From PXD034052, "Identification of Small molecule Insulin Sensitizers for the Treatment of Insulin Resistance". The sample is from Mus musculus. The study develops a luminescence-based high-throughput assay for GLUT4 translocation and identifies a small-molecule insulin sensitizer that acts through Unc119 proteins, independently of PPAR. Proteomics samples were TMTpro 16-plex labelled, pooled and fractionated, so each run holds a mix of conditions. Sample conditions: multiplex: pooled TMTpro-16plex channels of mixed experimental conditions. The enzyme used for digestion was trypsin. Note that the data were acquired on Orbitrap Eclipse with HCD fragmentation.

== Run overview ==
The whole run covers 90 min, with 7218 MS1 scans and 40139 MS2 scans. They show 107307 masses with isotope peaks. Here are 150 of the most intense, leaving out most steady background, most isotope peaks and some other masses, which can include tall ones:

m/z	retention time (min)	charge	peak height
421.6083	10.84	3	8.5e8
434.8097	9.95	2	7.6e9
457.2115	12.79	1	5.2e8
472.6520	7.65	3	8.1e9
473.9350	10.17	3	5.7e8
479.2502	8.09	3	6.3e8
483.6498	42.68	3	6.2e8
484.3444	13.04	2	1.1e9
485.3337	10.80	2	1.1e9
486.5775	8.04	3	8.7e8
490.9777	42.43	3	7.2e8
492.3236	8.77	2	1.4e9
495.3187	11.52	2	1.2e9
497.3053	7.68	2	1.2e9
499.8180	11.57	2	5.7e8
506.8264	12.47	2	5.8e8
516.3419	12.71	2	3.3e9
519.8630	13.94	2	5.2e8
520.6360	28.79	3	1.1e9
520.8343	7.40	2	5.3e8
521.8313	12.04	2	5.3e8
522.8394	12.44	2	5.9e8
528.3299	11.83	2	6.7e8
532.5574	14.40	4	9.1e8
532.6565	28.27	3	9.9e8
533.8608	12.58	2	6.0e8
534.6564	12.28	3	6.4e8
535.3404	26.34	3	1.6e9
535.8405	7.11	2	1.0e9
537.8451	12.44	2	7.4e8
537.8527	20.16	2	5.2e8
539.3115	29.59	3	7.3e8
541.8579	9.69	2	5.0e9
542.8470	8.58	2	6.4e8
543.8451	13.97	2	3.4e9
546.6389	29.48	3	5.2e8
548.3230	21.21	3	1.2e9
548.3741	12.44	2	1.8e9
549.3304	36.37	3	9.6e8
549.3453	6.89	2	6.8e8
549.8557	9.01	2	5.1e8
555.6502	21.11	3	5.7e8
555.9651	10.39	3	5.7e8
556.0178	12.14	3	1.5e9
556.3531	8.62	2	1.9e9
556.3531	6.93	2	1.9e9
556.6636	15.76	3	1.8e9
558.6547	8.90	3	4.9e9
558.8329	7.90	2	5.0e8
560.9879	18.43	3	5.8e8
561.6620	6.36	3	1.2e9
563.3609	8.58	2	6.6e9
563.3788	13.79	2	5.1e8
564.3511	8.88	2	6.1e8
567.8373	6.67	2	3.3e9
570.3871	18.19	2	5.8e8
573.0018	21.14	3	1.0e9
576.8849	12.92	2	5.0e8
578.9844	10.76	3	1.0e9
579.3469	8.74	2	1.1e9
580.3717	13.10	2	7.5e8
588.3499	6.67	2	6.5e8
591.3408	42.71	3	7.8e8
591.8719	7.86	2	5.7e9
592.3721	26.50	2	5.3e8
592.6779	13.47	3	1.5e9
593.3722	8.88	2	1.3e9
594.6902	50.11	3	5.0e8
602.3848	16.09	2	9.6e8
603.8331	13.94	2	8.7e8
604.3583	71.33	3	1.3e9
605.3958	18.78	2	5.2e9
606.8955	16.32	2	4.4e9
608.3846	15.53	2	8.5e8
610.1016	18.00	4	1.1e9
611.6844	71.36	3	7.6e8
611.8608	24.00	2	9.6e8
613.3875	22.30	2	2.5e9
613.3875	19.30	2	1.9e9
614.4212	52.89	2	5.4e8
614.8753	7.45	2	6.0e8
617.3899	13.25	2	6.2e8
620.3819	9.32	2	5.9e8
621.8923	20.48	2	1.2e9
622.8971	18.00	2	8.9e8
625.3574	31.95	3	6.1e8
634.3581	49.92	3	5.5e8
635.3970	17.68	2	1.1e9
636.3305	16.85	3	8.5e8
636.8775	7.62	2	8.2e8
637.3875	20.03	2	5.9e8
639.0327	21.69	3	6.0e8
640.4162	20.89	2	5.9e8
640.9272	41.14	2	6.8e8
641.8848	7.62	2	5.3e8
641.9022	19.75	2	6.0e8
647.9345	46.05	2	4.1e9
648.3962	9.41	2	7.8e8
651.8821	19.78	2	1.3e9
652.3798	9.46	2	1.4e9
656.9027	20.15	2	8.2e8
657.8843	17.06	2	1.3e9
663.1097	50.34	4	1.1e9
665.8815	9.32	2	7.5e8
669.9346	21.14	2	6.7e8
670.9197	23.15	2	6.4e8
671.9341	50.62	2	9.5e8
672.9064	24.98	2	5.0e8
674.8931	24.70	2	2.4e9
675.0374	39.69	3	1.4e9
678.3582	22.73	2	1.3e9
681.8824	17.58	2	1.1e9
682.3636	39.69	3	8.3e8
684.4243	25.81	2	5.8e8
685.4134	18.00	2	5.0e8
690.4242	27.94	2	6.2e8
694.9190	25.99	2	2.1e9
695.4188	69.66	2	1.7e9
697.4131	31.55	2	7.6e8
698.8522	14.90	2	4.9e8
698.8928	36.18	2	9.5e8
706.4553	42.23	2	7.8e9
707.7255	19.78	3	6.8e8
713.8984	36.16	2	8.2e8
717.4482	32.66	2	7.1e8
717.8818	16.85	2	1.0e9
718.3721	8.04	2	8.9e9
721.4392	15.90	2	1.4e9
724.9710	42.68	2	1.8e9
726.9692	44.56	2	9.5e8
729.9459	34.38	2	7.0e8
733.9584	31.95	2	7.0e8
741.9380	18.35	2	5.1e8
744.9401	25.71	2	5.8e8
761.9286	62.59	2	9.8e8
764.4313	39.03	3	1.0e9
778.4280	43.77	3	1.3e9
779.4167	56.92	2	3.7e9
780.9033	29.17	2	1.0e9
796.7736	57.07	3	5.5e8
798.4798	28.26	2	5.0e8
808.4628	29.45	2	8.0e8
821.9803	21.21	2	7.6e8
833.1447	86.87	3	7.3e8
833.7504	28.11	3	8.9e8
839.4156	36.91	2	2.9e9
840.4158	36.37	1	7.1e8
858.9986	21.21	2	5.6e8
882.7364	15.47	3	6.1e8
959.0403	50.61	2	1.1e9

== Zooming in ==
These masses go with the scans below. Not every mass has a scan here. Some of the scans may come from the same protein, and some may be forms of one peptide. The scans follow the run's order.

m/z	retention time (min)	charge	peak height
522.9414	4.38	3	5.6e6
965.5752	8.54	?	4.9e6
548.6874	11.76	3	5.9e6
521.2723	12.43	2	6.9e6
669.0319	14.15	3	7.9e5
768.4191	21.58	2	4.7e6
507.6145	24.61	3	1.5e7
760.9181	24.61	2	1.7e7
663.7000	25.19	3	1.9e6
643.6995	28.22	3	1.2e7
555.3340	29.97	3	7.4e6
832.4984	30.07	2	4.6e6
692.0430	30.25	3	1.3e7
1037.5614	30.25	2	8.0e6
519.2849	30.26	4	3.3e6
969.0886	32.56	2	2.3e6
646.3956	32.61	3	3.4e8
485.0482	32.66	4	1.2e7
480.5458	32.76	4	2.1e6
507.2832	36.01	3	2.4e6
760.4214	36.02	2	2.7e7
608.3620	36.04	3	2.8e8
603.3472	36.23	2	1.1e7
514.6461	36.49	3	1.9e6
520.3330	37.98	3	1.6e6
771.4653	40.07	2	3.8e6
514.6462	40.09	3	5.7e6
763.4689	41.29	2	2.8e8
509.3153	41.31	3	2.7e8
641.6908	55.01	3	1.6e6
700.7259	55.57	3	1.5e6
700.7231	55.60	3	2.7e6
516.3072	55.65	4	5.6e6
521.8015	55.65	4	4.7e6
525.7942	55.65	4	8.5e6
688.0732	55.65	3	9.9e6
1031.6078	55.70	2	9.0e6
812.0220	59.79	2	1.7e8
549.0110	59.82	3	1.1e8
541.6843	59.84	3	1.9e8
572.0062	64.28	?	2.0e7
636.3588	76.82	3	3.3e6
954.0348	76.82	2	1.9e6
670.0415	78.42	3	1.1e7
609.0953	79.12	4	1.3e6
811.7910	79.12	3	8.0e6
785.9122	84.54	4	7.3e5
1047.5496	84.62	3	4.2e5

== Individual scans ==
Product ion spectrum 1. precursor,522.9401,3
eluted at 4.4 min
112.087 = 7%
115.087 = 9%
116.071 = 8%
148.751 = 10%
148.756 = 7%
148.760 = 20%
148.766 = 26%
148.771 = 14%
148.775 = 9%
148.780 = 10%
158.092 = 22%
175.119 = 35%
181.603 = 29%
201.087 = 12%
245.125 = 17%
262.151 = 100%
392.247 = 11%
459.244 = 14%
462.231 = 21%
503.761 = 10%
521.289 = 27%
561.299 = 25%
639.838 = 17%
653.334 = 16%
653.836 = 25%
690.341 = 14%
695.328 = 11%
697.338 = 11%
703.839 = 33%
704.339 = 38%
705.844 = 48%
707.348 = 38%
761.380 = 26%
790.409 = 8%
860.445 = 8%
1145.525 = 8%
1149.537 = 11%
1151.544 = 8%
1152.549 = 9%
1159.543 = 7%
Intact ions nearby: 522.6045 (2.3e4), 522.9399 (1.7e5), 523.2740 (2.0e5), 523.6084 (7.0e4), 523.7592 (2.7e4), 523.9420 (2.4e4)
Call: [TMTpro]-SEERAEVAESR
Match confidence: 0.99
Interpreted peaks: 112.087 = imm. R-17 | 158.092 = y1-17 | 175.119 = y1 | 201.087 = internal AE | 245.125 = y2-17 | 262.151 = y2 | 392.247 = b1 | 459.244 = y8(2+) | 462.231 = y4 | 503.761 = b6(2+) | 521.289 = b2 | 561.299 = y5 | 653.334 = b9(2+) | 690.341 = y6 | 761.380 = y7 | 860.445 = b5-17

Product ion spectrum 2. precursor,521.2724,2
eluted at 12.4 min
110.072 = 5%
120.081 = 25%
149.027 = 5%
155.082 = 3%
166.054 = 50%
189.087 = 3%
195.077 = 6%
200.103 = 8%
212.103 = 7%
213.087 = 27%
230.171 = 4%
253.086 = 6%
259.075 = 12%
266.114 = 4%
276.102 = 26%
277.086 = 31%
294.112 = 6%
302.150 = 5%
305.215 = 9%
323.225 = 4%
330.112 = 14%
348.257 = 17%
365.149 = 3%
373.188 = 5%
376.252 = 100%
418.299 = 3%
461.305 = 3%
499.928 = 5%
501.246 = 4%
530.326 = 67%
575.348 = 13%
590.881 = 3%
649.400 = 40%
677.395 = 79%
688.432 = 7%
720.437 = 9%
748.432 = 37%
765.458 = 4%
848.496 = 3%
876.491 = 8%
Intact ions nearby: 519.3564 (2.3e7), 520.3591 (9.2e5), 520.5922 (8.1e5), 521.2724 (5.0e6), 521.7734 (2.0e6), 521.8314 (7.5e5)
Call: [TMTpro]-APGFAQM[Oxidation]
Match confidence: 0.98
Interpreted peaks: 120.081 = imm. F | 155.082 = internal PG | 166.054 = y1 | 200.103 = internal AQ | 276.102 = y2-18 | 277.086 = y2-17 | 294.112 = y2 | 302.150 = internal PGF | 305.215 = whole tag | 348.257 = a1 | 365.149 = y3 | 373.188 = internal PGFA | 376.252 = b1 | 501.246 = internal PGFAQ | 530.326 = b3 | 649.400 = a4 | 677.395 = b4 | 720.437 = a5 | 748.432 = b5 | 848.496 = a6 | 876.491 = b6

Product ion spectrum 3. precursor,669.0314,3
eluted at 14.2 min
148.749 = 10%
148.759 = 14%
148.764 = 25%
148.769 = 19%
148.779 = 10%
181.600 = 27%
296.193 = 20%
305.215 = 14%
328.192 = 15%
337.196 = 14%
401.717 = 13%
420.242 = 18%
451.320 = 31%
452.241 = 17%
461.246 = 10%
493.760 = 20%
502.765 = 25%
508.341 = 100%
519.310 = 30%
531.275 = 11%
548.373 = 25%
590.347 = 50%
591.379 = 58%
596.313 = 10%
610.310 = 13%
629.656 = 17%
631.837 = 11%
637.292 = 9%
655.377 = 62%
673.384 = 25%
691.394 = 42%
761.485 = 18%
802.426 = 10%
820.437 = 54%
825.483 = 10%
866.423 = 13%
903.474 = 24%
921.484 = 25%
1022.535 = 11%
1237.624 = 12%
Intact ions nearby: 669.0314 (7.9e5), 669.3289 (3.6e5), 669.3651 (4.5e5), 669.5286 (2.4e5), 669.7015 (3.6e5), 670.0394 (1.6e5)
Call: [TMTpro]-DVATETTGTGIM[Oxidation]GK[TMTpro]
Match confidence: 0.99
Interpreted peaks: 296.193 = y3-64(2+) | 305.215 = whole tag | 328.192 = y3(2+) | 420.242 = b1 | 451.320 = y1 | 508.341 = y2 | 519.310 = b2 | 590.347 = b3 | 591.379 = y3-64 | 655.377 = y3 | 673.384 = b4-18 | 691.394 = b4 | 761.485 = y5-64 | 802.426 = b5-18 | 820.437 = b5 | 825.483 = y5 | 903.474 = b6-18 | 921.484 = b6 | 1022.535 = b7 | 1237.624 = b10

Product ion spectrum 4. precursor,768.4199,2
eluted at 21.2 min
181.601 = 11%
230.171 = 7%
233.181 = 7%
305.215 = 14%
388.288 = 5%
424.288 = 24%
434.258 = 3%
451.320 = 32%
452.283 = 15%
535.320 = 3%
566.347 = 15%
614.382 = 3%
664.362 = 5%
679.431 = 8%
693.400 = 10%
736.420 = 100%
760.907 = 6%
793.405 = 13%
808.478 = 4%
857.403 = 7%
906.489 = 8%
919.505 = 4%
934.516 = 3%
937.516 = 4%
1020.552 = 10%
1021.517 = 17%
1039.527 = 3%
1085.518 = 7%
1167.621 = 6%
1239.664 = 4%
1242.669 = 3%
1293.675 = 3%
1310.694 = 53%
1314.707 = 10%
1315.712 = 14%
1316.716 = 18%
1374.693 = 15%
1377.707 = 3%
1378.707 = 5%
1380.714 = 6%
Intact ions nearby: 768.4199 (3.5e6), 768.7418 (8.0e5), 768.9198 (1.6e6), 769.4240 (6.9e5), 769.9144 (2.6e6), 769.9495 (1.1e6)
Call: [TMTpro]-FM[Oxidation]EEIDK[TMTpro]
Match confidence: 0.99
Interpreted peaks: 305.215 = whole tag | 424.288 = a1 | 451.320 = y1 | 452.283 = b1 | 535.320 = b2-64 | 566.347 = y2 | 664.362 = b3-64 | 679.431 = y3 | 736.420 = precursor-64(2+) | 793.405 = b4-64 | 808.478 = y4 | 857.403 = b4 | 906.489 = b5-64 | 919.505 = y5-18 | 937.516 = y5 | 1020.552 = y6-64 | 1021.517 = b6-64 | 1085.518 = b6

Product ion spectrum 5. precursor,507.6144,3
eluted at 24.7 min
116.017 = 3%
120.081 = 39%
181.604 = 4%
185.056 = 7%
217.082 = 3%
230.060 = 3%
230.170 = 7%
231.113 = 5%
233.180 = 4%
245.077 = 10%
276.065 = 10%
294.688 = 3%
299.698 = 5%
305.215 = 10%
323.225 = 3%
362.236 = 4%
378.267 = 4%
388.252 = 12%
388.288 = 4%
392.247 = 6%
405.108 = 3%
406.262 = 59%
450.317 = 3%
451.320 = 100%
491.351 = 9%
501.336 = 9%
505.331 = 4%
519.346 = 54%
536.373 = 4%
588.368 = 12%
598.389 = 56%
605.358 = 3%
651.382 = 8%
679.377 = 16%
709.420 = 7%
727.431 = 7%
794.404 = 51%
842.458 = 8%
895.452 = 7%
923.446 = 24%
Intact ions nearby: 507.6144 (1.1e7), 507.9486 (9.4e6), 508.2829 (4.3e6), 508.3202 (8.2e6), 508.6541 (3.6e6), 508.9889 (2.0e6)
Call: [TMTpro]-TLC[Carbamidomethyl]DEFK[TMTpro]
Match confidence: 0.99
Interpreted peaks: 120.081 = imm. F | 217.082 = internal DE-28 | 245.077 = internal DE | 276.065 = internal C[Carbamidomethyl]D | 299.698 = y2(2+) | 305.215 = whole tag | 378.267 = a1 | 405.108 = internal C[Carbamidomethyl]DE | 406.262 = b1 | 451.320 = y1 | 491.351 = a2 | 501.336 = b2-18 | 519.346 = b2 | 598.389 = y2 | 651.382 = a3 | 679.377 = b3 | 709.420 = y3-18 | 727.431 = y3 | 794.404 = b4 | 842.458 = y4 | 895.452 = a5 | 923.446 = b5

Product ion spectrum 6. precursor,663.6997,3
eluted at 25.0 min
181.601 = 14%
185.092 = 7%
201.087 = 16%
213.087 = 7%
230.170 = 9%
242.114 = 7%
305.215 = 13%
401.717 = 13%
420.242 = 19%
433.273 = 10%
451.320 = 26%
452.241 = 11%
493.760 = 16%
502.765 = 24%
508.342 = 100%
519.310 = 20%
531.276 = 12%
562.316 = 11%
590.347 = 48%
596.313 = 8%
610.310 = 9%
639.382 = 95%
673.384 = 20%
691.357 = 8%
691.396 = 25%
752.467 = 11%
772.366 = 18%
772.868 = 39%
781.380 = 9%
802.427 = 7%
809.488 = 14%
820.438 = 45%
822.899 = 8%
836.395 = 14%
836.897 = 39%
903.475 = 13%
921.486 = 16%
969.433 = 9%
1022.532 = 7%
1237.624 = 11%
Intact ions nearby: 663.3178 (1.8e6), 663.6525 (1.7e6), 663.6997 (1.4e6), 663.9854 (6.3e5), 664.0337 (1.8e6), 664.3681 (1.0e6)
Relative to scan 3, this peptide measures about 16.00 Da lighter. Shared peaks include that scan's b3, b4, b5, b6, b7, b10, y1 and y2. Shifted by that mass: scan 3's y3 to 639.382, y5 to 809.488.
Call: [TMTpro]-DVATETTGTGIMGK[TMTpro]
Match confidence: 0.99
Interpreted peaks: 305.215 = whole tag | 420.242 = b1 | 451.320 = y1 | 508.342 = y2 | 519.310 = b2 | 590.347 = b3 | 639.382 = y3 | 673.384 = b4-18 | 691.396 = b4 | 752.467 = y4 | 802.427 = b5-18 | 809.488 = y5 | 820.438 = b5 | 903.475 = b6-18 | 921.486 = b6 | 1022.532 = b7 | 1237.624 = b10

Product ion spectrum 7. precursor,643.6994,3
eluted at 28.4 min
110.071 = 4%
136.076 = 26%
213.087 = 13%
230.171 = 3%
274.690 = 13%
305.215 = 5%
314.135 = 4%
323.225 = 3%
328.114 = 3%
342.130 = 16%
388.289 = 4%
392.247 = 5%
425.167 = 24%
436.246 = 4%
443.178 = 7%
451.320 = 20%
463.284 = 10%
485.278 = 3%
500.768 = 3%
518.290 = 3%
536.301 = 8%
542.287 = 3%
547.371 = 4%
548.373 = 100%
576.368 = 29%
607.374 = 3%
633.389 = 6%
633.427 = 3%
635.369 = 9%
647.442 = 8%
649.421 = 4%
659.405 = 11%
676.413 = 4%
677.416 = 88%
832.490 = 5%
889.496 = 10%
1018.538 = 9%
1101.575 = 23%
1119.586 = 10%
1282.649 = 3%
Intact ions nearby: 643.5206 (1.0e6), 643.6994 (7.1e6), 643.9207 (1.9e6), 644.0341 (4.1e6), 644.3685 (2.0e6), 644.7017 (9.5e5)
Call: [TMTpro]-SALTPDETYVPK[TMTpro]
Match confidence: 0.99
Interpreted peaks: 136.076 = imm. Y | 213.087 = internal PD | 274.690 = y2(2+) | 305.215 = whole tag | 314.135 = internal TPD | 342.130 = internal PDE | 392.247 = b1 | 443.178 = internal TPDE | 451.320 = y1 | 463.284 = b2 | 548.373 = y2 | 576.368 = b3 | 647.442 = y3 | 649.421 = a4 | 659.405 = b4-18 | 677.416 = b4 | 889.496 = b6 | 1018.538 = b7 | 1101.575 = b8-18 | 1119.586 = b8 | 1282.649 = b9

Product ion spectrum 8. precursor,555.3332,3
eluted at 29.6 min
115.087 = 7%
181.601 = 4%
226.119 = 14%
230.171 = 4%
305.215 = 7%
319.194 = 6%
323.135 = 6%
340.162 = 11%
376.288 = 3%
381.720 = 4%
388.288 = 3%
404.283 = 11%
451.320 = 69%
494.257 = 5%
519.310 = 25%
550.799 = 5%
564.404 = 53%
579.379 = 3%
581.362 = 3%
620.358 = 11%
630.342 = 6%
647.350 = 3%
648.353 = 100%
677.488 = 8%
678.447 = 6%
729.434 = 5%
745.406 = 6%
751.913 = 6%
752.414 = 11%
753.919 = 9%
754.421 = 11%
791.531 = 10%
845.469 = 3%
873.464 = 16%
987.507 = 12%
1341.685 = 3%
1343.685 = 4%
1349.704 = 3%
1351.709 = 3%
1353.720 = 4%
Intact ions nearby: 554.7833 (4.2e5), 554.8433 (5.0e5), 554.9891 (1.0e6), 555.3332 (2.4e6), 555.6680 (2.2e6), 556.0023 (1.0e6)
Call: [TMTpro]-VDEPQNLIK[TMTpro]
Match confidence: 0.99
Interpreted peaks: 226.119 = internal PQ | 305.215 = whole tag | 340.162 = internal PQN | 376.288 = a1 | 404.283 = b1 | 451.320 = y1 | 519.310 = b2 | 564.404 = y2 | 620.358 = a3 | 630.342 = b3-18 | 648.353 = b3 | 677.488 = y3 | 745.406 = b4 | 791.531 = y4 | 845.469 = a5 | 873.464 = b5 | 987.507 = b6

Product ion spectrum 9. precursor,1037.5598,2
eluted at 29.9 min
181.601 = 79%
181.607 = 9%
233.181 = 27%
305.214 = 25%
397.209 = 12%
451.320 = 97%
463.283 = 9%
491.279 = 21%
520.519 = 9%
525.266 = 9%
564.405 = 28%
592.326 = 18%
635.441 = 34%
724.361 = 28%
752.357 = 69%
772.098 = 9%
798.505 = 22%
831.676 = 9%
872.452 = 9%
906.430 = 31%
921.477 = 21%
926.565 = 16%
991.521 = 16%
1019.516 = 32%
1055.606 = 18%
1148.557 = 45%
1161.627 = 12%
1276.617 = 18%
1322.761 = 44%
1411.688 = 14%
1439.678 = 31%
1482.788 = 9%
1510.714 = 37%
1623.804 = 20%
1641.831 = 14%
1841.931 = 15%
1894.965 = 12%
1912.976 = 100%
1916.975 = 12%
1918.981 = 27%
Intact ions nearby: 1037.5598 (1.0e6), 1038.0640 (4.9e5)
Call: [TMTpro]-GETC[Carbamidomethyl]PGLEQYAIK[TMTpro]
Match confidence: 0.99
Interpreted peaks: 305.214 = whole tag | 397.209 = internal PGLE | 451.320 = y1 | 463.283 = a2 | 491.279 = b2 | 525.266 = internal PGLEQ | 564.405 = y2 | 592.326 = b3 | 635.441 = y3 | 724.361 = a4 | 752.357 = b4 | 798.505 = y4 | 906.430 = b6 | 926.565 = y5 | 991.521 = a7 | 1019.516 = b7 | 1055.606 = y6 | 1148.557 = b8 | 1276.617 = b9 | 1322.761 = y9 | 1411.688 = a10 | 1439.678 = b10 | 1482.788 = y10 | 1510.714 = b11 | 1623.804 = b12

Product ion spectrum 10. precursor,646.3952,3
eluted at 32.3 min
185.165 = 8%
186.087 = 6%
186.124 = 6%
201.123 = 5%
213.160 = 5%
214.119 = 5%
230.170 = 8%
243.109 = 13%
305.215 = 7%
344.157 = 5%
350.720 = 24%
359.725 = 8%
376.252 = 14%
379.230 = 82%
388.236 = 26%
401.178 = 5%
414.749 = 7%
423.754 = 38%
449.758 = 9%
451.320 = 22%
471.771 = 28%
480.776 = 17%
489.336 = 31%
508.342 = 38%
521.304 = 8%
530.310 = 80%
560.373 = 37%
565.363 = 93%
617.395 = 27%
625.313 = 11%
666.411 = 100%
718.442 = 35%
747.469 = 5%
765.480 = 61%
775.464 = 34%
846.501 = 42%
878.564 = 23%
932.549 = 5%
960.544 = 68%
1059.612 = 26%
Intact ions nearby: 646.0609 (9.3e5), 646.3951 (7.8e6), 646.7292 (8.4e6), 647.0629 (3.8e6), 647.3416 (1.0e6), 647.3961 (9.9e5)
Call: [TMTpro]-AIAGTGANVIVTGGK[TMTpro]
Match confidence: 0.99
Interpreted peaks: 185.165 = internal VI-28 | 186.087 = internal AN | 186.124 = internal NV-28 | 201.123 = internal VT | 213.160 = internal VI | 214.119 = internal NV | 243.109 = internal GAN | 305.215 = whole tag | 344.157 = internal TGAN | 376.252 = b1 | 451.320 = y1 | 489.336 = b2 | 508.342 = y2 | 560.373 = b3 | 565.363 = y3 | 617.395 = b4 | 666.411 = y4 | 718.442 = b5 | 747.469 = y5-18 | 765.480 = y5 | 775.464 = b6 | 846.501 = b7 | 878.564 = y6 | 932.549 = a8 | 960.544 = b8 | 1059.612 = b9

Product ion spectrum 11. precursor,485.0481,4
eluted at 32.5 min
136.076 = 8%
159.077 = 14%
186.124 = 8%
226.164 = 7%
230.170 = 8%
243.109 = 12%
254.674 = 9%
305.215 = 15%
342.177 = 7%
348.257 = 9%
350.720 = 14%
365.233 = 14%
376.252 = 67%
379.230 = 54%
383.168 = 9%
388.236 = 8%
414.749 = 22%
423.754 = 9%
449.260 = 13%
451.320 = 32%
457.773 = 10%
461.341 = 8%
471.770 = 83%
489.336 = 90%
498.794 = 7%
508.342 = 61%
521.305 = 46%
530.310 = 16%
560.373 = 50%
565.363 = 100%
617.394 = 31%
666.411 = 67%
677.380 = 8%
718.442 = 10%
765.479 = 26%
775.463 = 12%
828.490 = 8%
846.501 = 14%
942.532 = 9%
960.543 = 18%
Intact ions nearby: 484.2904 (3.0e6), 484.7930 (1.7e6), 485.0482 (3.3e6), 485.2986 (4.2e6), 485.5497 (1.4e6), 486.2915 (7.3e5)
The same neutral mass as scan 10, in a different charge state and at about the same time. Shared peaks include that scan's b6, b7, b8, y1, y2, y3, y4 and y5.
Call: [TMTpro]-AIAGTGANVIVTGGK[TMTpro]
Match confidence: 0.99
Interpreted peaks: 159.077 = internal GT | 226.164 = y1(2+) | 243.109 = internal GAN | 254.674 = y2(2+) | 305.215 = whole tag | 342.177 = internal GANV | 348.257 = a1 | 376.252 = b1 | 451.320 = y1 | 461.341 = a2 | 489.336 = b2 | 508.342 = y2 | 560.373 = b3 | 565.363 = y3 | 617.394 = b4 | 666.411 = y4 | 718.442 = b5 | 765.479 = y5 | 775.463 = b6 | 828.490 = b7-18 | 846.501 = b7 | 942.532 = b8-18 | 960.543 = b8

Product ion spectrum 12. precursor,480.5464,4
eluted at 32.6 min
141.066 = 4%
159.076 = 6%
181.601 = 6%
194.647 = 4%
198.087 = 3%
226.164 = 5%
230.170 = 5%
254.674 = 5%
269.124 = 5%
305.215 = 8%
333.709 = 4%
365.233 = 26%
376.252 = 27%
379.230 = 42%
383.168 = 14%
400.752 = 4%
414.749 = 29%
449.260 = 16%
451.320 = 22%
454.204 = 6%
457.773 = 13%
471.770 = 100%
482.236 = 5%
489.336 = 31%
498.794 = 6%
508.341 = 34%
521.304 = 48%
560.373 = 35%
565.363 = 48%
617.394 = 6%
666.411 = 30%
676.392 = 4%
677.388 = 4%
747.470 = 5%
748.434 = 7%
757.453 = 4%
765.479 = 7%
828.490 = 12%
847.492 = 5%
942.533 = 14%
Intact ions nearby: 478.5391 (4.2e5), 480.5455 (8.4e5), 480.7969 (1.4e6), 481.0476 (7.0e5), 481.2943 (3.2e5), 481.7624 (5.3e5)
Against scan 11, this peptide measures about 18.01 Da lighter. Shared peaks include that scan's b4, y1, y1(2+), y2, y2(2+), y3, y4 and y5. Moved by the same mass: scan 11's b6 to 757.453, b7 to 828.490, b8 to 942.533.
Call: [TMTpro]-AIAGT[Dehydrated]GANVIVTGGK[TMTpro]
Match confidence: 0.85
Alternative assignments: other (confidence 0.15)
Interpreted peaks: 141.066 = internal GT[Dehydrated] | 159.076 = internal TG | 198.087 = internal GT[Dehydrated]G | 226.164 = y1(2+) | 254.674 = y2(2+) | 269.124 = internal AGT[Dehydrated]G | 305.215 = whole tag | 333.709 = y4(2+) | 376.252 = b1 | 451.320 = y1 | 489.336 = b2 | 508.341 = y2 | 560.373 = b3 | 565.363 = y3 | 617.394 = b4 | 666.411 = y4 | 747.470 = y5-18 | 757.453 = b6 | 765.479 = y5 | 828.490 = b7 | 942.533 = b8

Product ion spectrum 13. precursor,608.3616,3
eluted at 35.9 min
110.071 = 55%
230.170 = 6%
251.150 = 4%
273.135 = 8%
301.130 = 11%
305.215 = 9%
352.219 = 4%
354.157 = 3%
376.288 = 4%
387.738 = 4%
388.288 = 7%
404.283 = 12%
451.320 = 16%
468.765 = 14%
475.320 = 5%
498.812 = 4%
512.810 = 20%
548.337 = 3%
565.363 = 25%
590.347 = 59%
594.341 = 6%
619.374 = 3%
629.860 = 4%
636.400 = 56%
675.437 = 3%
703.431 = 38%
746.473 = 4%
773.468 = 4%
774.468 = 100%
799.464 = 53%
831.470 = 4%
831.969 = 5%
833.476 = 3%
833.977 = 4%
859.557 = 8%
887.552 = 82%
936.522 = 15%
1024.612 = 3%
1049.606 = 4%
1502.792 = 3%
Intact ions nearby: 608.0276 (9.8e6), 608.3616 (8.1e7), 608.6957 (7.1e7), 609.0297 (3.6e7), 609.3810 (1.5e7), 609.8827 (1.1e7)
Call: [TMTpro]-VADIALHYANK[TMTpro]
Match confidence: 0.99
Interpreted peaks: 110.071 = imm. H | 251.150 = internal LH | 273.135 = internal HY-28 | 301.130 = internal HY | 305.215 = whole tag | 376.288 = a1 | 404.283 = b1 | 451.320 = y1 | 468.765 = y5(2+) | 475.320 = b2 | 512.810 = b7(2+) | 548.337 = y2-17 | 565.363 = y2 | 590.347 = b3 | 594.341 = b8(2+) | 619.374 = y3-17 | 629.860 = b9(2+) | 636.400 = y3 | 675.437 = a4 | 703.431 = b4 | 746.473 = a5 | 774.468 = b5 | 799.464 = y4 | 859.557 = a6 | 887.552 = b6 | 936.522 = y5 | 1024.612 = b7 | 1049.606 = y6

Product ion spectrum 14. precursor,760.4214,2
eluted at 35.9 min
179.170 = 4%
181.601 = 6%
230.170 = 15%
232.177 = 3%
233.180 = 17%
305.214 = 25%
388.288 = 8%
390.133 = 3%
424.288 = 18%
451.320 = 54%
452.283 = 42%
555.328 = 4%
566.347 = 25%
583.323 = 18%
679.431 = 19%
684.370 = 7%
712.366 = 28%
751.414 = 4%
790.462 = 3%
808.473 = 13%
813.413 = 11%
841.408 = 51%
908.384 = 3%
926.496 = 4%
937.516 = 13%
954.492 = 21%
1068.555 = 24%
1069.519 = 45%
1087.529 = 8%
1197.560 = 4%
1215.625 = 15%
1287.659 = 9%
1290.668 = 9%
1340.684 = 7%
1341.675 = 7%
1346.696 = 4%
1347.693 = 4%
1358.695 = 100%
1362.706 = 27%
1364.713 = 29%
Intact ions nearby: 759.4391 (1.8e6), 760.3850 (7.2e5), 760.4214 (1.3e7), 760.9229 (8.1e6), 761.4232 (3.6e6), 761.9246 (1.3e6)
Against scan 4, this peptide measures about 16.00 Da lighter. The peaks in common include that scan's b1, y1, y2, y3, y4 and y5. Moved by the same mass: scan 4's b4 to 841.408, b6 to 1069.519.
Call: [TMTpro]-FMEEIDK[TMTpro]
Match confidence: 0.99
Interpreted peaks: 305.214 = whole tag | 390.133 = internal MEE | 424.288 = a1 | 451.320 = y1 | 452.283 = b1 | 555.328 = a2 | 566.347 = y2 | 583.323 = b2 | 679.431 = y3 | 684.370 = a3 | 712.366 = b3 | 751.414 = precursor-18(2+) | 790.462 = y4-18 | 808.473 = y4 | 813.413 = a4 | 841.408 = b4 | 926.496 = a5 | 937.516 = y5 | 954.492 = b5 | 1068.555 = y6 | 1069.519 = b6

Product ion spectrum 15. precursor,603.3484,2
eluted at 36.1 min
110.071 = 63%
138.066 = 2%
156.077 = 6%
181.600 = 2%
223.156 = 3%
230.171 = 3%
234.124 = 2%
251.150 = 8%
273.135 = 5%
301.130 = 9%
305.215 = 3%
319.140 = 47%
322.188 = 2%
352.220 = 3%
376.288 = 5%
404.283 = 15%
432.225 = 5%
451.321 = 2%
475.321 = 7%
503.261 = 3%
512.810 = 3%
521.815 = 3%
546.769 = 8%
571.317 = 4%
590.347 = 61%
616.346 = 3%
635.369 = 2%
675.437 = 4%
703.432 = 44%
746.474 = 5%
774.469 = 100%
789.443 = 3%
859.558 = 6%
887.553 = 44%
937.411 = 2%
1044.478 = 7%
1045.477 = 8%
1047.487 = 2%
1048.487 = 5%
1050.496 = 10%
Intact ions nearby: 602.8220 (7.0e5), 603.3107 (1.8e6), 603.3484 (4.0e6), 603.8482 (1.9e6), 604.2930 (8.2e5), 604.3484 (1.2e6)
Compared with scan 13, this peptide measures about 617.38 Da lighter. Shared peaks include that scan's b1, b2, b3, b4, b5, b6 and b7(2+). Shifted by that mass: scan 13's y5 to 319.140 (y2 here), y6 to 432.225 (y3 here).
Call: [TMTpro]-VADIALHY
Match confidence: 0.99
Interpreted peaks: 110.071 = imm. H | 223.156 = internal LH-28 | 251.150 = internal LH | 301.130 = y2-18 | 305.215 = whole tag | 319.140 = y2 | 322.188 = internal ALH | 376.288 = a1 | 404.283 = b1 | 432.225 = y3 | 475.321 = b2 | 503.261 = y4 | 512.810 = b7(2+) | 590.347 = b3 | 616.346 = y5 | 675.437 = a4 | 703.432 = b4 | 746.474 = a5 | 774.469 = b5 | 859.558 = a6 | 887.553 = b6

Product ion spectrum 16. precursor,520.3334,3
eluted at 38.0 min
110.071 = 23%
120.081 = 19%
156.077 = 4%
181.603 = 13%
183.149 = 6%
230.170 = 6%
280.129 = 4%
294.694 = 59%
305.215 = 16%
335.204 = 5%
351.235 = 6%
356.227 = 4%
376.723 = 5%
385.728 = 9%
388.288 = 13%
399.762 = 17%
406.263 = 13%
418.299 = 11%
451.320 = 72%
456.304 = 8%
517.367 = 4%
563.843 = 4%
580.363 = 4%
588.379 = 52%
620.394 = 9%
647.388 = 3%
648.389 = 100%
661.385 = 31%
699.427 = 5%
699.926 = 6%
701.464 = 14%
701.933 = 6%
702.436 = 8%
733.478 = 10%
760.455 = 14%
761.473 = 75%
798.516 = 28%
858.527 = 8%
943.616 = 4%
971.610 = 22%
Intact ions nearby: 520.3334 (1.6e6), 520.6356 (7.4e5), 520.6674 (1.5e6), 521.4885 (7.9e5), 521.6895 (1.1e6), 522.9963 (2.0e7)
Call: [TMTpro]-TLELPLHK[TMTpro]
Match confidence: 0.99
Interpreted peaks: 110.071 = imm. H | 294.694 = y2(2+) | 305.215 = whole tag | 351.235 = y3(2+) | 399.762 = y4(2+) | 406.263 = b1 | 451.320 = y1 | 456.304 = y5(2+) | 588.379 = y2 | 620.394 = a3 | 648.389 = b3 | 701.464 = y3 | 733.478 = a4 | 761.473 = b4 | 798.516 = y4 | 858.527 = b5 | 943.616 = a6 | 971.610 = b6

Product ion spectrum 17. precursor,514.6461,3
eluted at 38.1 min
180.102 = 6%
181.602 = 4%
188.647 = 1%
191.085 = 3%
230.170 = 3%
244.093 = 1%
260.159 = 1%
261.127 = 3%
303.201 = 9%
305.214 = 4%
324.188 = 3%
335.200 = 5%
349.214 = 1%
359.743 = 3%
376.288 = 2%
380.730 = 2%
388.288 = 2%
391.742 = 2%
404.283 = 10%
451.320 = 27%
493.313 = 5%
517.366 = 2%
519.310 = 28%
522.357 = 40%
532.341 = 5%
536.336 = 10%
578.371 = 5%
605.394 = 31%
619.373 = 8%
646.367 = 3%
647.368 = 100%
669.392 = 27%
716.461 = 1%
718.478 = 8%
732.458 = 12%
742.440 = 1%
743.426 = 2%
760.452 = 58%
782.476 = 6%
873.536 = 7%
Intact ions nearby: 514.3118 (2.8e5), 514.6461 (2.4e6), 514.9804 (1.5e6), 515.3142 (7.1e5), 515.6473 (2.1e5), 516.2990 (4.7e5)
Call: [TMTpro]-VDQIIM[Oxidation]AK[TMTpro]
Match confidence: 0.99
Interpreted peaks: 244.093 = internal DQ | 261.127 = internal IM[Oxidation] | 303.201 = y3-64(2+) | 305.214 = whole tag | 335.200 = y3(2+) | 359.743 = y4-64(2+) | 376.288 = a1 | 391.742 = y4(2+) | 404.283 = b1 | 451.320 = y1 | 493.313 = precursor-64(3+) | 519.310 = b2 | 522.357 = y2 | 605.394 = y3-64 | 619.373 = a3 | 647.368 = b3 | 669.392 = y3 | 718.478 = y4-64 | 732.458 = a4 | 742.440 = b4-18 | 743.426 = b4-17 | 760.452 = b4 | 782.476 = y4 | 873.536 = b5

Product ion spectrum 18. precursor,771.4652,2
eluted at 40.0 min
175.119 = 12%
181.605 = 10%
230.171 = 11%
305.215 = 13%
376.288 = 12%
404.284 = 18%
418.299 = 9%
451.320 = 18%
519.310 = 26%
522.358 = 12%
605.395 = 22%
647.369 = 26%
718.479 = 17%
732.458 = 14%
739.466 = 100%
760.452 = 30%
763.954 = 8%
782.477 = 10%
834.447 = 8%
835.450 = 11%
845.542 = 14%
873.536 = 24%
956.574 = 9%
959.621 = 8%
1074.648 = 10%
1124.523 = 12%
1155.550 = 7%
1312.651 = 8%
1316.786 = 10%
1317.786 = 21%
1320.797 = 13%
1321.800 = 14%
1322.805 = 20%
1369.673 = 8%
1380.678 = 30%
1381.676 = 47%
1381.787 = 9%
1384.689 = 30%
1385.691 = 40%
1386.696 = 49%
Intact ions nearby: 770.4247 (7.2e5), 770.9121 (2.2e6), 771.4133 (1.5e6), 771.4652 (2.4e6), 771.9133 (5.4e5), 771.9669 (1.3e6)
Same neutral mass as scan 17, in a different charge state, but 2 min later. Shared peaks include scan 17's b1, b2, b3, b4, b5, y1, y2 and y4.
Call: [TMTpro]-VDQIIM[Oxidation]AK[TMTpro]
Match confidence: 0.99
Interpreted peaks: 305.215 = whole tag | 376.288 = a1 | 404.284 = b1 | 451.320 = y1 | 519.310 = b2 | 522.358 = y2 | 605.395 = y3-64 | 647.369 = b3 | 718.479 = y4-64 | 732.458 = a4 | 739.466 = precursor-64(2+) | 760.452 = b4 | 782.477 = y4 | 845.542 = a5 | 873.536 = b5 | 956.574 = b6-64 | 959.621 = y6-64 | 1074.648 = y7-64

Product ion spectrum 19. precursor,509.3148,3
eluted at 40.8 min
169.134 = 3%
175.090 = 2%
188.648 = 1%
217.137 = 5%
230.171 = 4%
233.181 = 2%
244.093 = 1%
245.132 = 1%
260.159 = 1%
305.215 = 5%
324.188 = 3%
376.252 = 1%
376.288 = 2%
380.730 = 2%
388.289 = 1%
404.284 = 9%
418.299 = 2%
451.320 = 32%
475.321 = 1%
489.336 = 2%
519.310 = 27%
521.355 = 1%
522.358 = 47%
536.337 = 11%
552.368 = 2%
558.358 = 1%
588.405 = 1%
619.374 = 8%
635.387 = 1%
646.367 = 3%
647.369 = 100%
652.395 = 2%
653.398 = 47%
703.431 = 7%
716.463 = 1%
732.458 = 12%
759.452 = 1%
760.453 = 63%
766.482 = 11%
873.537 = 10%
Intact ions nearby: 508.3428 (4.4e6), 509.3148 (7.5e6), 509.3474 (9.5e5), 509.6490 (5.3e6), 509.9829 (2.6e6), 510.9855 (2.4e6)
Compared with scan 18, the neutral mass is about 15.99 Da lighter. Recurring here: scan 18's b1, b2, b3, b4, b5, y1 and y2. Moved by the same mass: scan 18's y4 to 766.482.
Call: [TMTpro]-VDQIIMAK[TMTpro]
Match confidence: 0.99
Interpreted peaks: 217.137 = internal IM-28 | 244.093 = internal DQ | 245.132 = internal IM | 305.215 = whole tag | 376.288 = a1 | 404.284 = b1 | 451.320 = y1 | 519.310 = b2 | 522.358 = y2 | 619.374 = a3 | 635.387 = y3-18 | 647.369 = b3 | 653.398 = y3 | 732.458 = a4 | 760.453 = b4 | 766.482 = y4 | 873.537 = b5

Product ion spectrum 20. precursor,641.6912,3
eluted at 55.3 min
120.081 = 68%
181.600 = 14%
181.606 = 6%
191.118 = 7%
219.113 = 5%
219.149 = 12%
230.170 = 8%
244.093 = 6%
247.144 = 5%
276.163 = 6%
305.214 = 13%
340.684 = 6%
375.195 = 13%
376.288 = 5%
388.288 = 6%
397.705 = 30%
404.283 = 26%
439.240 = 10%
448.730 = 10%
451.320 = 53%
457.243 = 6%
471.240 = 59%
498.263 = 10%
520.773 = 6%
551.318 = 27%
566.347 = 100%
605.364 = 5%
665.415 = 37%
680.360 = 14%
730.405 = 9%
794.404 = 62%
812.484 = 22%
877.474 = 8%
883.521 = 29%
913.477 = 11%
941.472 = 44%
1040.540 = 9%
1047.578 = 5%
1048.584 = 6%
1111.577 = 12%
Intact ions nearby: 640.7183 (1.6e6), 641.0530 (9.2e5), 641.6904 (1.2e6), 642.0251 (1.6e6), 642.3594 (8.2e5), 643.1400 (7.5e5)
Call: [TMTpro]-VM[Oxidation]ENFVAFVDK[TMTpro]
Match confidence: 0.99
Interpreted peaks: 120.081 = imm. F | 191.118 = internal AF-28 | 219.113 = internal AF | 219.149 = internal FV-28 | 244.093 = internal EN | 247.144 = internal FV | 305.214 = whole tag | 376.288 = a1 | 404.283 = b1 | 451.320 = y1 | 551.318 = b2 | 566.347 = y2 | 665.415 = y3 | 680.360 = b3 | 730.405 = b4-64 | 794.404 = b4 | 812.484 = y4 | 877.474 = b5-64 | 883.521 = y5 | 913.477 = a5 | 941.472 = b5 | 1040.540 = b6 | 1047.578 = b7-64 | 1048.584 = b7-64 M+1 | 1111.577 = b7

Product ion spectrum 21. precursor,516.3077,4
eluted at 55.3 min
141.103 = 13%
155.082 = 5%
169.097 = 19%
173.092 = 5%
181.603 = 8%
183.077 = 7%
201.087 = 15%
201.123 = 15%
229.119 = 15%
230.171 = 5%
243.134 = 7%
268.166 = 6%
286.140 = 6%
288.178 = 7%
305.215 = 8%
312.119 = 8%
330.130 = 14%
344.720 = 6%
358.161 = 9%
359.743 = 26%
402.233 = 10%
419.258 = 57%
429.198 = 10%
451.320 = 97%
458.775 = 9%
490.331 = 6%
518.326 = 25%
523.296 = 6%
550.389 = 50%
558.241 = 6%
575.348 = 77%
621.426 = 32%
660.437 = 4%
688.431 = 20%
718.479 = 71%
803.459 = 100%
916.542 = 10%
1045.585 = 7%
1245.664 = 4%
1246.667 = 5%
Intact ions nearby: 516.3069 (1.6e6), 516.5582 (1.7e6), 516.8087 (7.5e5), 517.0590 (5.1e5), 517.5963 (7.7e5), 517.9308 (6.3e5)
Call: [TMTpro]-NVGLDIEAEVPAVK[TMTpro]
Match confidence: 0.99
Interpreted peaks: 141.103 = internal PA-28 | 169.097 = internal PA | 173.092 = internal EA-28 | 183.077 = internal EA-18 | 201.087 = internal EA | 201.123 = internal LD-28 | 229.119 = internal LD | 243.134 = internal IE | 268.166 = internal VPA | 286.140 = internal GLD | 305.215 = whole tag | 312.119 = internal EAE-18 | 330.130 = internal EAE | 358.161 = internal DIE | 359.743 = y4(2+) | 419.258 = b1 | 429.198 = internal DIEA | 451.320 = y1 | 490.331 = a2 | 518.326 = b2 | 550.389 = y2 | 575.348 = b3 | 621.426 = y3 | 660.437 = a4 | 688.431 = b4 | 718.479 = y4 | 803.459 = b5 | 916.542 = b6 | 1045.585 = b7 | 1245.664 = b9 | 1246.667 = b9 M+1

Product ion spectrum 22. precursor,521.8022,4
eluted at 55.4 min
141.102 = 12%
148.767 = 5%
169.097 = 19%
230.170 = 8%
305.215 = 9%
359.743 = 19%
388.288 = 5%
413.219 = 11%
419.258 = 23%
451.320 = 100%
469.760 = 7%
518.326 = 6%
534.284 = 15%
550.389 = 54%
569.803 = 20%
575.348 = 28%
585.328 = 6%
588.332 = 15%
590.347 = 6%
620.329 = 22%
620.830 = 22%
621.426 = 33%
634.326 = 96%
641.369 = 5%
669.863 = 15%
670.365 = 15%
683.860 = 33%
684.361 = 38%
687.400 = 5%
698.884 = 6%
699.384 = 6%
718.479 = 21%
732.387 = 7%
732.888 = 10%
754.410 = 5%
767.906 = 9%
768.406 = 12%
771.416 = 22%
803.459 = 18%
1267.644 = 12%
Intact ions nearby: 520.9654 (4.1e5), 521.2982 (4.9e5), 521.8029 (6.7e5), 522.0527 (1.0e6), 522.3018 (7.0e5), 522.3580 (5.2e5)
Call: unassigned

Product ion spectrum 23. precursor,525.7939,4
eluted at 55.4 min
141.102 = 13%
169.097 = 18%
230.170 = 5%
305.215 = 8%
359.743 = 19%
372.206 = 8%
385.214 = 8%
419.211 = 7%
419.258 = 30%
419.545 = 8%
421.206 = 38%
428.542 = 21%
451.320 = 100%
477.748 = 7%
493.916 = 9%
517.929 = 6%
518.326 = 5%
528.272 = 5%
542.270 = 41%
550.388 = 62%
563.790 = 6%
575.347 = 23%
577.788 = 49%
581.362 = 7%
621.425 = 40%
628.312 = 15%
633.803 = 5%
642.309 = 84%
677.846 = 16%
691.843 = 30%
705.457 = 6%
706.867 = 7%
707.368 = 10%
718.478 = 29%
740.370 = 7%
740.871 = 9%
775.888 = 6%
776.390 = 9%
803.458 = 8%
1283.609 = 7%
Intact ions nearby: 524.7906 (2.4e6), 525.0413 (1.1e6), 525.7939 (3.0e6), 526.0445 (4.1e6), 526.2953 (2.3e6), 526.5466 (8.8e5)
Against scan 21, this peptide measures about 37.94 Da heavier. The peaks in common include that scan's b1, b2, b3, y1, y2, y3, y4 and y4(2+). Moved by the same mass: scan 21's b9 to 1283.609.
Call: [TMTpro]-NVGLDIEAEVPAVK[TMTpro] plus a calcium ion in place of two protons (+37.947 Da), site not determined
Match confidence: 0.90
Interpreted peaks: 141.102 = internal PA-28 | 169.097 = internal PA | 305.215 = whole tag | 359.743 = y4(2+) | 419.258 = b1 | 451.320 = y1 | 518.326 = b2 | 550.388 = y2 | 575.347 = b3 | 621.425 = y3 | 706.867 = y10(2+) | 707.368 = y10(2+) M+1 | 718.478 = y4 | 1283.609 = b9

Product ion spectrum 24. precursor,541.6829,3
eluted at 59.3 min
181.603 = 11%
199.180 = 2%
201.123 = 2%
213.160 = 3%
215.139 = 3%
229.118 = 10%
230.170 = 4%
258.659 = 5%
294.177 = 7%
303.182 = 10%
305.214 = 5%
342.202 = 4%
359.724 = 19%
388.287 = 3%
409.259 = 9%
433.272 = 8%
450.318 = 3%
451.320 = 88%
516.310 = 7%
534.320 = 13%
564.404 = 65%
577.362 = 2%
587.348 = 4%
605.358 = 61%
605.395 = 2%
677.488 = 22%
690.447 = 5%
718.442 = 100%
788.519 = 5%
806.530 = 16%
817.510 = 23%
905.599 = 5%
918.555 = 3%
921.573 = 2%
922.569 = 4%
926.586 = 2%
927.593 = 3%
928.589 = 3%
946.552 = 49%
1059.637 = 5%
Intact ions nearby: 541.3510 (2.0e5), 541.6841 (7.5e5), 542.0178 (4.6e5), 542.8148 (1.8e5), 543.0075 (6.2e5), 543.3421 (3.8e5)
Call: [TMTpro]-QTALVELLK[TMTpro]
Match confidence: 0.99
Interpreted peaks: 201.123 = internal VE-28 | 213.160 = internal LV | 229.118 = internal VE | 305.214 = whole tag | 342.202 = internal LVE | 433.272 = b1 | 451.320 = y1 | 516.310 = b2-18 | 534.320 = b2 | 564.404 = y2 | 577.362 = a3 | 587.348 = b3-18 | 605.358 = b3 | 677.488 = y3 | 690.447 = a4 | 718.442 = b4 | 788.519 = y4-18 | 806.530 = y4 | 817.510 = b5 | 905.599 = y5 | 918.555 = a6 | 946.552 = b6 | 1059.637 = b7

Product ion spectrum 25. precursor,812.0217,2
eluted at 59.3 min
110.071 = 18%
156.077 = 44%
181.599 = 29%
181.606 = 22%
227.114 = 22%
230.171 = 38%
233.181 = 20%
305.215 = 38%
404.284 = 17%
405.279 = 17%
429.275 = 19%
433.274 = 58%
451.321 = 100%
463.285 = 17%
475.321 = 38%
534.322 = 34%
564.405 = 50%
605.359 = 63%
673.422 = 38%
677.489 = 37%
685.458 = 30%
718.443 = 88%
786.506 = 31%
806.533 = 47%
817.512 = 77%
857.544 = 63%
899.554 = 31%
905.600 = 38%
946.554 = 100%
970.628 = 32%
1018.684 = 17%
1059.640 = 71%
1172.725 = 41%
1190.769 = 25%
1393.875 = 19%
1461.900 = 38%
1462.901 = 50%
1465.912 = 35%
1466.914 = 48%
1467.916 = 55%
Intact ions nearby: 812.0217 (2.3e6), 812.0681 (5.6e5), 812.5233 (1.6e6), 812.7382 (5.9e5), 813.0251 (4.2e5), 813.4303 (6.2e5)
The same neutral mass as scan 24, in a different charge state and at about the same time. Recurring here: scan 24's b5, b6, b7, y1, y2, y3, y4 and y5.
Call: [TMTpro]-QTALVELLK[TMTpro]
Match confidence: 0.99
Interpreted peaks: 305.215 = whole tag | 405.279 = a1 | 433.274 = b1 | 451.321 = y1 | 534.322 = b2 | 564.405 = y2 | 605.359 = b3 | 677.489 = y3 | 718.443 = b4 | 806.533 = y4 | 817.512 = b5 | 905.600 = y5 | 946.554 = b6 | 1018.684 = y6 | 1059.640 = b7 | 1172.725 = b8 | 1190.769 = y8

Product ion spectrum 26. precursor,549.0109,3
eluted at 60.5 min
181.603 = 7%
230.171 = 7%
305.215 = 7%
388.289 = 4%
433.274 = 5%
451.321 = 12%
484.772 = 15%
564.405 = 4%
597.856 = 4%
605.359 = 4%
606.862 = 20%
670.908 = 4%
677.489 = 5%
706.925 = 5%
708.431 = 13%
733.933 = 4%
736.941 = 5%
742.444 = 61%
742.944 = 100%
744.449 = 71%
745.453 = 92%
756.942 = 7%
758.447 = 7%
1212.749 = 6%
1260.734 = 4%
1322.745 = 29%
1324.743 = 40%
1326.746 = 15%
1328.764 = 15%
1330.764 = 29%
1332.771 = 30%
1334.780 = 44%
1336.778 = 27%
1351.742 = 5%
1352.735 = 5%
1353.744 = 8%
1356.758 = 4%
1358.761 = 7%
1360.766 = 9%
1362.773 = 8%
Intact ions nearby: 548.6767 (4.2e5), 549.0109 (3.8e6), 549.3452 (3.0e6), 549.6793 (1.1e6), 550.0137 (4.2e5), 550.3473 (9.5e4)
Call: [TMTpro]-QTALVELLK[TMTpro] with a sodium ion in place of a proton (+21.982 Da) (unlocalised)
Match confidence: 0.40
Alternative assignments: other (confidence 0.60)
Interpreted peaks: 305.215 = whole tag | 433.274 = b1 | 451.321 = y1 | 564.405 = y2 | 605.359 = b3 | 677.489 = y3 | 1212.749 = y8

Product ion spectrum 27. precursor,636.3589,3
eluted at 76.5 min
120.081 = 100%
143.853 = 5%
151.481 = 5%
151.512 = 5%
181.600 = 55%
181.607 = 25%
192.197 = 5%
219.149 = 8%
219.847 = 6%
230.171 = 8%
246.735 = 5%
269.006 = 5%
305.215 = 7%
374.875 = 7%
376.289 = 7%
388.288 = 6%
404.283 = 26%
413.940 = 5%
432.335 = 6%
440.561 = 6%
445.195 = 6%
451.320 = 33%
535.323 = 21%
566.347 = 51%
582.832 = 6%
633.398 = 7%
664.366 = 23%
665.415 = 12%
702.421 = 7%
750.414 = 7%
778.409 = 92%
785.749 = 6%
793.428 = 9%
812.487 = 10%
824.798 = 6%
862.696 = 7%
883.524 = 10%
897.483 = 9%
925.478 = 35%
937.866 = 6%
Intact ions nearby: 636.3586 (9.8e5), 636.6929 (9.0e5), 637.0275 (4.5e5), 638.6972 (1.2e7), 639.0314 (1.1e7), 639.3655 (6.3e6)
Compared with scan 20, the neutral mass is about 16.00 Da lighter. Recurring here: that scan's b1, y1, y2, y3, y4 and y5. Shifted by that mass: scan 20's b2 to 535.323, b3 to 664.366, b4 to 778.409, b5 to 925.478.
Call: [TMTpro]-VMENFVAFVDK[TMTpro]
Match confidence: 0.99
Interpreted peaks: 120.081 = imm. F | 305.215 = whole tag | 376.289 = a1 | 404.283 = b1 | 451.320 = y1 | 535.323 = b2 | 566.347 = y2 | 664.366 = b3 | 665.415 = y3 | 750.414 = a4 | 778.409 = b4 | 812.487 = y4 | 883.524 = y5 | 897.483 = a5 | 925.478 = b5

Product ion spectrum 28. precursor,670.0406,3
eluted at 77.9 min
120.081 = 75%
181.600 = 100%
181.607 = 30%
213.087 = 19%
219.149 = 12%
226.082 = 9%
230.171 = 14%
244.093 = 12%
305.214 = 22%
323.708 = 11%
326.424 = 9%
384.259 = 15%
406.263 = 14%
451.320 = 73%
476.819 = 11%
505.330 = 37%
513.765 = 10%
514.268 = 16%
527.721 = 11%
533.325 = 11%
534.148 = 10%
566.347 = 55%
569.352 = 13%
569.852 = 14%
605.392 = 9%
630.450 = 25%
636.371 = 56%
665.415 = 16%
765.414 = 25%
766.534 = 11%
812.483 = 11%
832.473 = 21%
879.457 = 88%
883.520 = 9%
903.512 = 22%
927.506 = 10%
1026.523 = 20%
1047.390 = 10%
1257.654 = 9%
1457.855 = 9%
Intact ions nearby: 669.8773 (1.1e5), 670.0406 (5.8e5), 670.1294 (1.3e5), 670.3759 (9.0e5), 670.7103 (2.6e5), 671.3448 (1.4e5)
Relative to scan 27, the neutral mass is about 101.05 Da heavier. Recurring here: that scan's y1, y2, y3, y4 and y5. Shifted by that mass: scan 27's b1 to 505.330 (b2 here), b2 to 636.371 (b3 here), b3 to 765.414 (b4 here), b4 to 879.457 (b5 here), b5 to 1026.523 (b6 here).
Call: [TMTpro]-TVMENFVAFVDK[TMTpro]
Match confidence: 0.99
Interpreted peaks: 120.081 = imm. F | 226.082 = internal EN-18 | 244.093 = internal EN | 305.214 = whole tag | 406.263 = b1 | 451.320 = y1 | 505.330 = b2 | 566.347 = y2 | 636.371 = b3 | 665.415 = y3 | 765.414 = b4 | 812.483 = y4 | 879.457 = b5 | 883.520 = y5 | 1026.523 = b6

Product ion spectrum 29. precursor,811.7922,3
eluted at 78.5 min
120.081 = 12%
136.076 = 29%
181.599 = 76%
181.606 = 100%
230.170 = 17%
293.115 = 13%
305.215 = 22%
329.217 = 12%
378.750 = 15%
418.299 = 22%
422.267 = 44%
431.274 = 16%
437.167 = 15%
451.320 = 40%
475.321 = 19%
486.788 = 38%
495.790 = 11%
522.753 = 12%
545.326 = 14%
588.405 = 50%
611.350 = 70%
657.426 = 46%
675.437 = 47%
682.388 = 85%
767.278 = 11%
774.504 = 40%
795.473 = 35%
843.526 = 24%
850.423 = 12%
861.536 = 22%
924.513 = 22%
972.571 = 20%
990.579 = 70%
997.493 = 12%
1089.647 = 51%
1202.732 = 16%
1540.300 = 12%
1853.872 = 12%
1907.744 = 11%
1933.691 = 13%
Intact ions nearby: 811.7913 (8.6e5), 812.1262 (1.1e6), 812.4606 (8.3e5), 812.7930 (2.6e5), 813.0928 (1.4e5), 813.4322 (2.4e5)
Call: [TMTpro]-IGLSVSEVISGYEIAC[Carbamidomethyl]K[TMTpro]
Match confidence: 0.99
Interpreted peaks: 136.076 = imm. Y | 293.115 = internal YE | 305.215 = whole tag | 418.299 = b1 | 437.167 = internal SGYE | 451.320 = y1 | 475.321 = b2 | 588.405 = b3 | 611.350 = y2 | 657.426 = b4-18 | 675.437 = b4 | 682.388 = y3 | 774.504 = b5 | 795.473 = y4 | 843.526 = b6-18 | 861.536 = b6 | 924.513 = y5 | 972.571 = b7-18 | 990.579 = b7 | 1089.647 = b8 | 1202.732 = b9

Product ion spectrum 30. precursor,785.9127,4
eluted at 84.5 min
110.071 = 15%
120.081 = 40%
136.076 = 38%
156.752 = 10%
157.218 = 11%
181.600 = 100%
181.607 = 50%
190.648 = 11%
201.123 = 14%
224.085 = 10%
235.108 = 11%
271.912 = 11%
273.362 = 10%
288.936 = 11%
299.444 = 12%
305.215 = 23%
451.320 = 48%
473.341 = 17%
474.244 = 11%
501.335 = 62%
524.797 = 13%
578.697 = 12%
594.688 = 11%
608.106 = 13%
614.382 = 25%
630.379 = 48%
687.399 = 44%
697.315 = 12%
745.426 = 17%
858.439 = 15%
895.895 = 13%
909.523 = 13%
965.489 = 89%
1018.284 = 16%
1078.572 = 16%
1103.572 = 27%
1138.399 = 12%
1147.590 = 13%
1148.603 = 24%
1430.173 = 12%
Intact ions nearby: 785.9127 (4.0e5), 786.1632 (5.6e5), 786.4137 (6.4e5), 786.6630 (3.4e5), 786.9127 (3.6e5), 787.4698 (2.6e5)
Call: [TMTpro]-PVEGYDISFLITNFHTEQMYK[TMTpro]
Match confidence: 0.99
Interpreted peaks: 110.071 = imm. H | 120.081 = imm. F | 136.076 = imm. Y | 201.123 = internal IS | 235.108 = internal SF | 305.215 = whole tag | 451.320 = y1 | 473.341 = a2 | 501.335 = b2 | 614.382 = y2 | 630.379 = b3 | 687.399 = b4 | 745.426 = y3 | 858.439 = y11(2+) | 965.489 = b6 | 1078.572 = b7 | 1103.572 = y6 | 1147.590 = b8-18

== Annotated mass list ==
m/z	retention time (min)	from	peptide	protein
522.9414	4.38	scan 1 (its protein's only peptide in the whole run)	[TMTpro]-SEERAEVAESR	Tpm2 (or a close relative) (rests on one peptide)
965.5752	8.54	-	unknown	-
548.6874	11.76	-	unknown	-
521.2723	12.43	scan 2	[TMTpro]-APGFAQM[Oxidation]	Cct8
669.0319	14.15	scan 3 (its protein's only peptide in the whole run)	[TMTpro]-DVATETTGTGIM[Oxidation]GK[TMTpro]	Ocrl (rests on one peptide)
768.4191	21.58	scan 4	[TMTpro]-FM[Oxidation]EEIDK[TMTpro]	Arpc4
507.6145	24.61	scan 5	[TMTpro]-TLC[Carbamidomethyl]DEFK[TMTpro]	ALB of Bos taurus, a contaminant
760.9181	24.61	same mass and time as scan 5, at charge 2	[TMTpro]-TLC[Carbamidomethyl]DEFK[TMTpro]	ALB of Bos taurus, a contaminant
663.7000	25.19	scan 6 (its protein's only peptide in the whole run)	[TMTpro]-DVATETTGTGIMGK[TMTpro]	Ocrl (rests on one peptide)
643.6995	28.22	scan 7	[TMTpro]-SALTPDETYVPK[TMTpro]	ALB of Bos taurus, a contaminant
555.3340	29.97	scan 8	[TMTpro]-VDEPQNLIK[TMTpro]	ALB of Bos taurus, a contaminant
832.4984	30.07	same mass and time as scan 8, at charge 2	[TMTpro]-VDEPQNLIK[TMTpro]	ALB of Bos taurus, a contaminant
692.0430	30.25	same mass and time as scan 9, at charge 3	[TMTpro]-GETC[Carbamidomethyl]PGLEQYAIK[TMTpro]	Cct8
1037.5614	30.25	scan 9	[TMTpro]-GETC[Carbamidomethyl]PGLEQYAIK[TMTpro]	Cct8
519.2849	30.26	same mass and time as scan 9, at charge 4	[TMTpro]-GETC[Carbamidomethyl]PGLEQYAIK[TMTpro]	Cct8
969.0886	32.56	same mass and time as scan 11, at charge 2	[TMTpro]-AIAGTGANVIVTGGK[TMTpro]	Cct8
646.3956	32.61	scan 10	[TMTpro]-AIAGTGANVIVTGGK[TMTpro]	Cct8
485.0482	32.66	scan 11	[TMTpro]-AIAGTGANVIVTGGK[TMTpro]	Cct8
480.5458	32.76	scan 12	[TMTpro]-AIAGT[Dehydrated]GANVIVTGGK[TMTpro]	Cct8
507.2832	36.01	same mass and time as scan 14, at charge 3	[TMTpro]-FMEEIDK[TMTpro]	Arpc4
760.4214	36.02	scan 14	[TMTpro]-FMEEIDK[TMTpro]	Arpc4
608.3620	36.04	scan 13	[TMTpro]-VADIALHYANK[TMTpro]	Cct8
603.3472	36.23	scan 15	[TMTpro]-VADIALHY	Cct8
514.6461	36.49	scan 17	[TMTpro]-VDQIIM[Oxidation]AK[TMTpro]	Cct8
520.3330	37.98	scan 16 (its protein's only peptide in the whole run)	[TMTpro]-TLELPLHK[TMTpro]	Utp14a (rests on one peptide)
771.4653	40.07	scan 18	[TMTpro]-VDQIIM[Oxidation]AK[TMTpro]	Cct8
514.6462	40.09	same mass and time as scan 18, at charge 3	[TMTpro]-VDQIIM[Oxidation]AK[TMTpro]	Cct8
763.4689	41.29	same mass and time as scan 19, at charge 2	[TMTpro]-VDQIIMAK[TMTpro]	Cct8
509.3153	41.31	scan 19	[TMTpro]-VDQIIMAK[TMTpro]	Cct8
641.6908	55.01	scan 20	[TMTpro]-VM[Oxidation]ENFVAFVDK[TMTpro]	ALB of Bos taurus, a contaminant
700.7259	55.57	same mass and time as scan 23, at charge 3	[TMTpro]-NVGLDIEAEVPAVK[TMTpro] plus a calcium ion in place of two protons (+37.947 Da), site not determined	Cct8
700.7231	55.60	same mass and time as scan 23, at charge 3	[TMTpro]-NVGLDIEAEVPAVK[TMTpro] with a calcium ion in place of two protons (+37.947 Da) (unlocalised)	Cct8
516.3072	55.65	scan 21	[TMTpro]-NVGLDIEAEVPAVK[TMTpro]	Cct8
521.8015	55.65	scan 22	unknown	-
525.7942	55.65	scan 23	[TMTpro]-NVGLDIEAEVPAVK[TMTpro] and a calcium ion in place of two protons (+37.947 Da), position not fixed by the fragments	Cct8
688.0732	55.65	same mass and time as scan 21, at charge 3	[TMTpro]-NVGLDIEAEVPAVK[TMTpro]	Cct8
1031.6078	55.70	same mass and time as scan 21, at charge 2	[TMTpro]-NVGLDIEAEVPAVK[TMTpro]	Cct8
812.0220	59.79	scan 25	[TMTpro]-QTALVELLK[TMTpro]	ALB of Bos taurus, a contaminant
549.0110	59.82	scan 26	[TMTpro]-QTALVELLK[TMTpro] + a sodium ion in place of a proton (+21.982 Da) (site open) (only a guess)	ALB of Bos taurus, a contaminant, if the peptide is right
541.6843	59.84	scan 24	[TMTpro]-QTALVELLK[TMTpro]	ALB of Bos taurus, a contaminant
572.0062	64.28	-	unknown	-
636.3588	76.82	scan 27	[TMTpro]-VMENFVAFVDK[TMTpro]	ALB of Bos taurus, a contaminant
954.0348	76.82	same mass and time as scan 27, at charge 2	[TMTpro]-VMENFVAFVDK[TMTpro]	ALB of Bos taurus, a contaminant
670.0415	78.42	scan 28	[TMTpro]-TVMENFVAFVDK[TMTpro]	ALB of Bos taurus, a contaminant
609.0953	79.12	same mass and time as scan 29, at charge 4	[TMTpro]-IGLSVSEVISGYEIAC[Carbamidomethyl]K[TMTpro]	Cct8
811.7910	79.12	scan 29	[TMTpro]-IGLSVSEVISGYEIAC[Carbamidomethyl]K[TMTpro]	Cct8
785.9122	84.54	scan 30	[TMTpro]-PVEGYDISFLITNFHTEQMYK[TMTpro]	Arpc4
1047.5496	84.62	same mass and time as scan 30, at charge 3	[TMTpro]-PVEGYDISFLITNFHTEQMYK[TMTpro]	Arpc4

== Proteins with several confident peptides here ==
- Scans 2, 9, 10, 11, 12, 13, 15, 17, 18, 19, 21, 23 and 29: 8 peptides of T-complex protein 1 subunit theta (Cct8, P42932). These scans cover residues 8-14, 121-137, 282-307, 427-439, 477-490 and 521-528 of its 548 residues.
- Scans 4, 14 and 30: 2 peptides of Actin-related protein 2/3 complex subunit 4 (Arpc4, P59999). These scans cover residues 108-128 and 138-144 of its 168 residues.
- Scans 5, 7, 8, 20, 24, 25, 27 and 28: 6 peptides of Albumin (ALB, P02769, Bos taurus), a common contaminant. These scans cover residues 145-151, 404-412, 512-523, 549-557 and 569-580 of its 607 residues. Scan 26 may belong here too.